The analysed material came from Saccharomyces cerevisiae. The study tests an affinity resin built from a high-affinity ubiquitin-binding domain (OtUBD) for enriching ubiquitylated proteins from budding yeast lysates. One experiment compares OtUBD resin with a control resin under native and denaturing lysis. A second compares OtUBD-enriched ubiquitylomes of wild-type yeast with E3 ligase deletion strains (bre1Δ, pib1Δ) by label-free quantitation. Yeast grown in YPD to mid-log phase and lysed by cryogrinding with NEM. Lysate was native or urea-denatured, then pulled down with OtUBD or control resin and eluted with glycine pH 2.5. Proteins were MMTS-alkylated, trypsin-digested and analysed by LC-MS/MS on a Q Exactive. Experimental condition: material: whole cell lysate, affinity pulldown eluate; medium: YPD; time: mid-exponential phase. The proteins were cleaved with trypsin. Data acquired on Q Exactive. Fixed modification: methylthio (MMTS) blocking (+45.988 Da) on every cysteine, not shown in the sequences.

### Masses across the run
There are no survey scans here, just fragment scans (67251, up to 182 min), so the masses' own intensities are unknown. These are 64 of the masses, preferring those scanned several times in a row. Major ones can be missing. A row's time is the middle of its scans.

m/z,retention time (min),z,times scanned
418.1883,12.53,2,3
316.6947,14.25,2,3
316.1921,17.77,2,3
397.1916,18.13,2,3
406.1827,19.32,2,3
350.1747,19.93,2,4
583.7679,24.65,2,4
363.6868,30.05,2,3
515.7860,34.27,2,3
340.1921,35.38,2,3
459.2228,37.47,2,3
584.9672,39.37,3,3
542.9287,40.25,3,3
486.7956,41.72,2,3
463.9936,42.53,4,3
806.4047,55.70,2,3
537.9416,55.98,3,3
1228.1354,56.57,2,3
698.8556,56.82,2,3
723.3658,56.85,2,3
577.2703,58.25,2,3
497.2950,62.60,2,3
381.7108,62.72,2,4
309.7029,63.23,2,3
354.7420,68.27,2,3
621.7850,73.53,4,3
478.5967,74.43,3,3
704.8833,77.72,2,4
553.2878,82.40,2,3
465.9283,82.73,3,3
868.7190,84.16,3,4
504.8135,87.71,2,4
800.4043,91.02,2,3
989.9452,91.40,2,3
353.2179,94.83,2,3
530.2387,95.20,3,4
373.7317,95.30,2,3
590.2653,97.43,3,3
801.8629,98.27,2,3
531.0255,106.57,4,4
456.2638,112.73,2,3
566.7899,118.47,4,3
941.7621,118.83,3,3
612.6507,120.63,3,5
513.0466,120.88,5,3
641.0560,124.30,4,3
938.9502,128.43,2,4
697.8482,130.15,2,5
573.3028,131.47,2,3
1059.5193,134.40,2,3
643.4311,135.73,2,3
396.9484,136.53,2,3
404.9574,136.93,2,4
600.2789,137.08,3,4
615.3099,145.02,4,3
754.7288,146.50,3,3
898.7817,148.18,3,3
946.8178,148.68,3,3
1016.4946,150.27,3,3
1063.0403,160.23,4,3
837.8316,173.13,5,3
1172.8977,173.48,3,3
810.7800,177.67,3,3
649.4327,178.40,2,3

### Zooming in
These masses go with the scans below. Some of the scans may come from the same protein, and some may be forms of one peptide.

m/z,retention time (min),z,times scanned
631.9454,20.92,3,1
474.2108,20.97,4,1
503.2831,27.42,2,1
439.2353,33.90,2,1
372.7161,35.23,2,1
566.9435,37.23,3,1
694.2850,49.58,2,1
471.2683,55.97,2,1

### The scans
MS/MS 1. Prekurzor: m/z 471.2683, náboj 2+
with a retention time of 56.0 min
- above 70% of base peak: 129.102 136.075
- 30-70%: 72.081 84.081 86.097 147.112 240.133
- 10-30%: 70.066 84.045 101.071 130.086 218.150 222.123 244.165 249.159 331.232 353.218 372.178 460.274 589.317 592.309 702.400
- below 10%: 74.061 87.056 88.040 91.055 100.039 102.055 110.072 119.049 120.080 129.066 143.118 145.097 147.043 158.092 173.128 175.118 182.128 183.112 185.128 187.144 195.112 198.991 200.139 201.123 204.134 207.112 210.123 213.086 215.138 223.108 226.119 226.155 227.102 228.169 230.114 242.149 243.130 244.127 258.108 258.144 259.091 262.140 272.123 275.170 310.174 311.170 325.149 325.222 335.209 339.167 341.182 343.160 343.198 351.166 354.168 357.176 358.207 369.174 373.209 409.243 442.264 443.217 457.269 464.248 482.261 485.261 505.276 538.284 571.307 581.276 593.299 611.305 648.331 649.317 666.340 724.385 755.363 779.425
Matches:
- [-17.0265]-QKIEEIAK (almost certain)
Explained peaks: 147.112 y1; 218.150 y2; 331.232 y3; 460.274 y4; 589.317 y5; 702.400 y6; 240.133 b2; 353.218 b3; 482.261 b4; 611.305 b5; 724.385 b6; 129.102 y1-18; 130.086 y1-17; 200.139 y2-18; 201.123 y2-17; 442.264 y4-18; 571.307 y5-18; 222.123 b2-18; 223.108 b2-17; 335.209 b3-18; 464.248 b4-18; 84.045 a1; 325.222 a3; 354.168 internal IEE-18; 372.178 internal IEE; 485.261 internal IEEI; 84.081 immonium K-17; 86.097 immonium L/I; 101.071 immonium Q; 102.055 immonium E
Another precursor seems to contribute: YLQEVYK [z=2] - 310.174 y2; 409.243 y3; 538.284 y4; 666.340 y5; 779.425 y6

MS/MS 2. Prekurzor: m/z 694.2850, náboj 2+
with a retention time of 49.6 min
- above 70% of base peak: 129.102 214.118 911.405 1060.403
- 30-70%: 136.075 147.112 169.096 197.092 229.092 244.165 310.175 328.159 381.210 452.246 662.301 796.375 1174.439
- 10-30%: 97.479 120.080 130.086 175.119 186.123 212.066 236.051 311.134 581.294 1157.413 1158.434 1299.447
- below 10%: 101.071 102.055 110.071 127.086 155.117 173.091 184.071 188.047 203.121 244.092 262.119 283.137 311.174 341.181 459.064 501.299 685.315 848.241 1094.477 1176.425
Matches:
- VNNCDTNEAAYK (almost certain)
Explained peaks: 147.112 y1; 310.175 y2; 381.210 y3; 452.246 y4; 581.294 y5; 796.375 y7; 911.405 y8; 1060.403 y9; 1174.439 y10; 214.118 b2; 328.159 b3; 129.102 y1-18; 130.086 y1-17; 1157.413 y10-17; 197.092 b2-17; 311.134 b3-17; 186.123 a2; 229.092 internal NN; 244.092 internal NE; 102.055 immonium E; 136.075 immonium Y

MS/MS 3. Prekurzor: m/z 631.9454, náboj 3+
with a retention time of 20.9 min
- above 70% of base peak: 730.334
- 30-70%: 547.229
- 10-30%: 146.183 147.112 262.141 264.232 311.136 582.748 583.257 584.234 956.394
Matches:
- [-17.0265]-QAQQHHQDHAPGNAEDK (highly likely)
Explained peaks: 147.112 y1; 262.141 y2; 730.334 y7; 311.136 b3; 956.394 b8; 547.229 b9^2+; 582.748 b10^2+

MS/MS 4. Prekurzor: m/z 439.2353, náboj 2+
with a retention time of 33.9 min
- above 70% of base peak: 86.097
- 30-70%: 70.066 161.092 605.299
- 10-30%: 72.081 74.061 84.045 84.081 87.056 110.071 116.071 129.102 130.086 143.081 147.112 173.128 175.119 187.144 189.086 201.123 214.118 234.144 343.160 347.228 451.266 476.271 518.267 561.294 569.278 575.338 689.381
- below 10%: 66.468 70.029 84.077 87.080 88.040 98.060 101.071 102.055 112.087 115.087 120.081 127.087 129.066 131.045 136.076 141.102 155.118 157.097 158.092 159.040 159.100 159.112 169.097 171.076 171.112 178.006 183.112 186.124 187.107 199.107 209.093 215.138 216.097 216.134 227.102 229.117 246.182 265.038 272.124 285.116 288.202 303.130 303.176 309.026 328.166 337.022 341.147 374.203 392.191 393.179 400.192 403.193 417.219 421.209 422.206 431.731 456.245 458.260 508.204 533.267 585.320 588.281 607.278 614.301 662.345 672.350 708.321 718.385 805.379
Matches:
- STNVEISK (almost certain)
Explained peaks: 147.112 y1; 234.144 y2; 347.228 y3; 476.271 y4; 575.338 y5; 689.381 y6; 189.086 b2; 303.130 b3; 129.102 y1-18; 130.086 y1-17; 216.134 y2-18; 458.260 y4-18; 672.350 y6-17; 171.076 b2-18; 285.116 b3-18; 161.092 a2; 343.160 internal NVE; 456.245 internal NVEI; 72.081 immonium V; 74.061 immonium T; 84.045 immonium E-18; 84.081 immonium K-17; 86.097 immonium L/I; 87.056 immonium N; 102.055 immonium E

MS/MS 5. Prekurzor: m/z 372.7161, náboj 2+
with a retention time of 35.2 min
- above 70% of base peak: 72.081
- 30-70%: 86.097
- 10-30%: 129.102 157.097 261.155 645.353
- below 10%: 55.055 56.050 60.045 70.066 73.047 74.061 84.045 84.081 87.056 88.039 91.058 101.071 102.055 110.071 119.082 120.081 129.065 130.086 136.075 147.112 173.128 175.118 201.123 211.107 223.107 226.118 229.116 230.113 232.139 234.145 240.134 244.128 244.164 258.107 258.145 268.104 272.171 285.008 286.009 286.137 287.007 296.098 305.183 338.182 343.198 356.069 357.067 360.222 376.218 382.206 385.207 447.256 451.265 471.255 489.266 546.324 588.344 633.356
Matches:
- VGVEVNK (almost certain)
Explained peaks: 147.112 y1; 261.155 y2; 360.222 y3; 489.266 y4; 645.353 y6; 157.097 b2; 385.207 b4; 130.086 y1-17; 244.128 y2-17; 343.198 y3-17; 471.255 y4-18; 129.102 a2; 201.123 internal VE-28; 211.107 internal VE-18; 229.116 internal VE; 286.137 internal GVE; 72.081 immonium V; 84.045 immonium E-18; 84.081 immonium K-17; 87.056 immonium N; 102.055 immonium E

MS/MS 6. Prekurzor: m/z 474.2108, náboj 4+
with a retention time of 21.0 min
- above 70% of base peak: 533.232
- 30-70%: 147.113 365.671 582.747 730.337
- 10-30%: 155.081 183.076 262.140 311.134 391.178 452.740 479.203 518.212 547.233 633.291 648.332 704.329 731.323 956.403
Same neutral mass as scan 3, at another charge and at about the same time. Shared peaks include scan 3's b3, b8, b9^2+, b10^2+, y1, y2 and y7.
Matches:
- [-17.0265]-QAQQHHQDHAPGNAEDK (almost certain)
Explained peaks: 147.113 y1; 262.140 y2; 391.178 y3; 633.291 y6; 730.337 y7; 365.671 y7^2+; 183.076 b2; 311.134 b3; 956.403 b8; 547.233 b9^2+; 582.747 b10^2+; 155.081 a2; 518.212 internal HHQD

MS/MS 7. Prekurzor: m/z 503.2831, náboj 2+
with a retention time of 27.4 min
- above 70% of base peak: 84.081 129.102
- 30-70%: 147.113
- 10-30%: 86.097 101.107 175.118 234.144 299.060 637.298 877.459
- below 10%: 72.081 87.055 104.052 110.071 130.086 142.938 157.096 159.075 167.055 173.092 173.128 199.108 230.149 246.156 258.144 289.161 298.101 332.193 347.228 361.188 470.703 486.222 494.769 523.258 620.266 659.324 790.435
Against scan 4, the neutral mass is about 128.10 Da heavier. The peaks in common include that scan's y1, y2 and y3.
Matches:
- KSTNVEISK (almost certain)
Explained peaks: 147.113 y1; 234.144 y2; 347.228 y3; 790.435 y7; 877.459 y8; 659.324 b6; 129.102 y1-18; 130.086 y1-17; 199.108 b2-17; 101.107 a1; 494.769 precursor-17^2+; 72.081 immonium V; 84.081 immonium K-17; 86.097 immonium L/I; 87.055 immonium N

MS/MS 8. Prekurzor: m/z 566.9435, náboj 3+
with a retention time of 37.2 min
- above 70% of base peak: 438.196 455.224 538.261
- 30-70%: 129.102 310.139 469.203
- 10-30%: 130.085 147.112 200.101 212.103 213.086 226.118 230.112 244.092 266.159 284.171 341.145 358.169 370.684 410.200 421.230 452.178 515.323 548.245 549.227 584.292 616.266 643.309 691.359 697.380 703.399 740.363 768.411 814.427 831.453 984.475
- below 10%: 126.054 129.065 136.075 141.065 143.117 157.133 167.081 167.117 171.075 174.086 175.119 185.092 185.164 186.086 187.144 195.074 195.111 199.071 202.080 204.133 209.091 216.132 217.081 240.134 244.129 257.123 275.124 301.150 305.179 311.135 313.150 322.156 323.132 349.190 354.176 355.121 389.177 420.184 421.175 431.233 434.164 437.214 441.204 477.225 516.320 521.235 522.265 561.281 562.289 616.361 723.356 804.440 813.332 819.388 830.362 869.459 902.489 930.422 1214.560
Matches:
- NSKNDGVDTAIYHHK (almost certain)
Explained peaks: 147.112 y1; 284.171 y2; 421.230 y3; 584.292 y4; 697.380 y5; 349.190 y5^2+; 768.411 y6; 869.459 y7; 984.475 y8; 202.080 b2; 616.266 b6; 358.169 b7^2+; 830.362 b8; 129.102 y1-18; 130.085 y1-17; 266.159 y2-18; 740.363 y13-18^2+; 313.150 b3-17; 813.332 b8-17; 174.086 a2; 136.075 immonium Y

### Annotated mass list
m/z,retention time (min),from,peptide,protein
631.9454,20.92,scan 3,[-17.0265]-QAQQHHQDHAPGNAEDK,DST1
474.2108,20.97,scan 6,[-17.0265]-QAQQHHQDHAPGNAEDK,DST1
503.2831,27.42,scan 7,KSTNVEISK,DST1
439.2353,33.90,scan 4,STNVEISK,DST1
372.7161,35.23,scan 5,VGVEVNK,DST1
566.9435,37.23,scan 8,NSKNDGVDTAIYHHK,DST1
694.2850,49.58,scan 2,VNNCDTNEAAYK,DST1
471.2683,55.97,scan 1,[-17.0265]-QKIEEIAK,DST1

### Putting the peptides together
- Scans 1, 2, 3, 4, 5, 6, 7 and 8: 7 peptides of Transcription elongation factor S-II (DST1, P07273). These scans cover residues 46-52, 55-63, 84-100, 133-147, 185-196 and 243-250 of its 309 residues.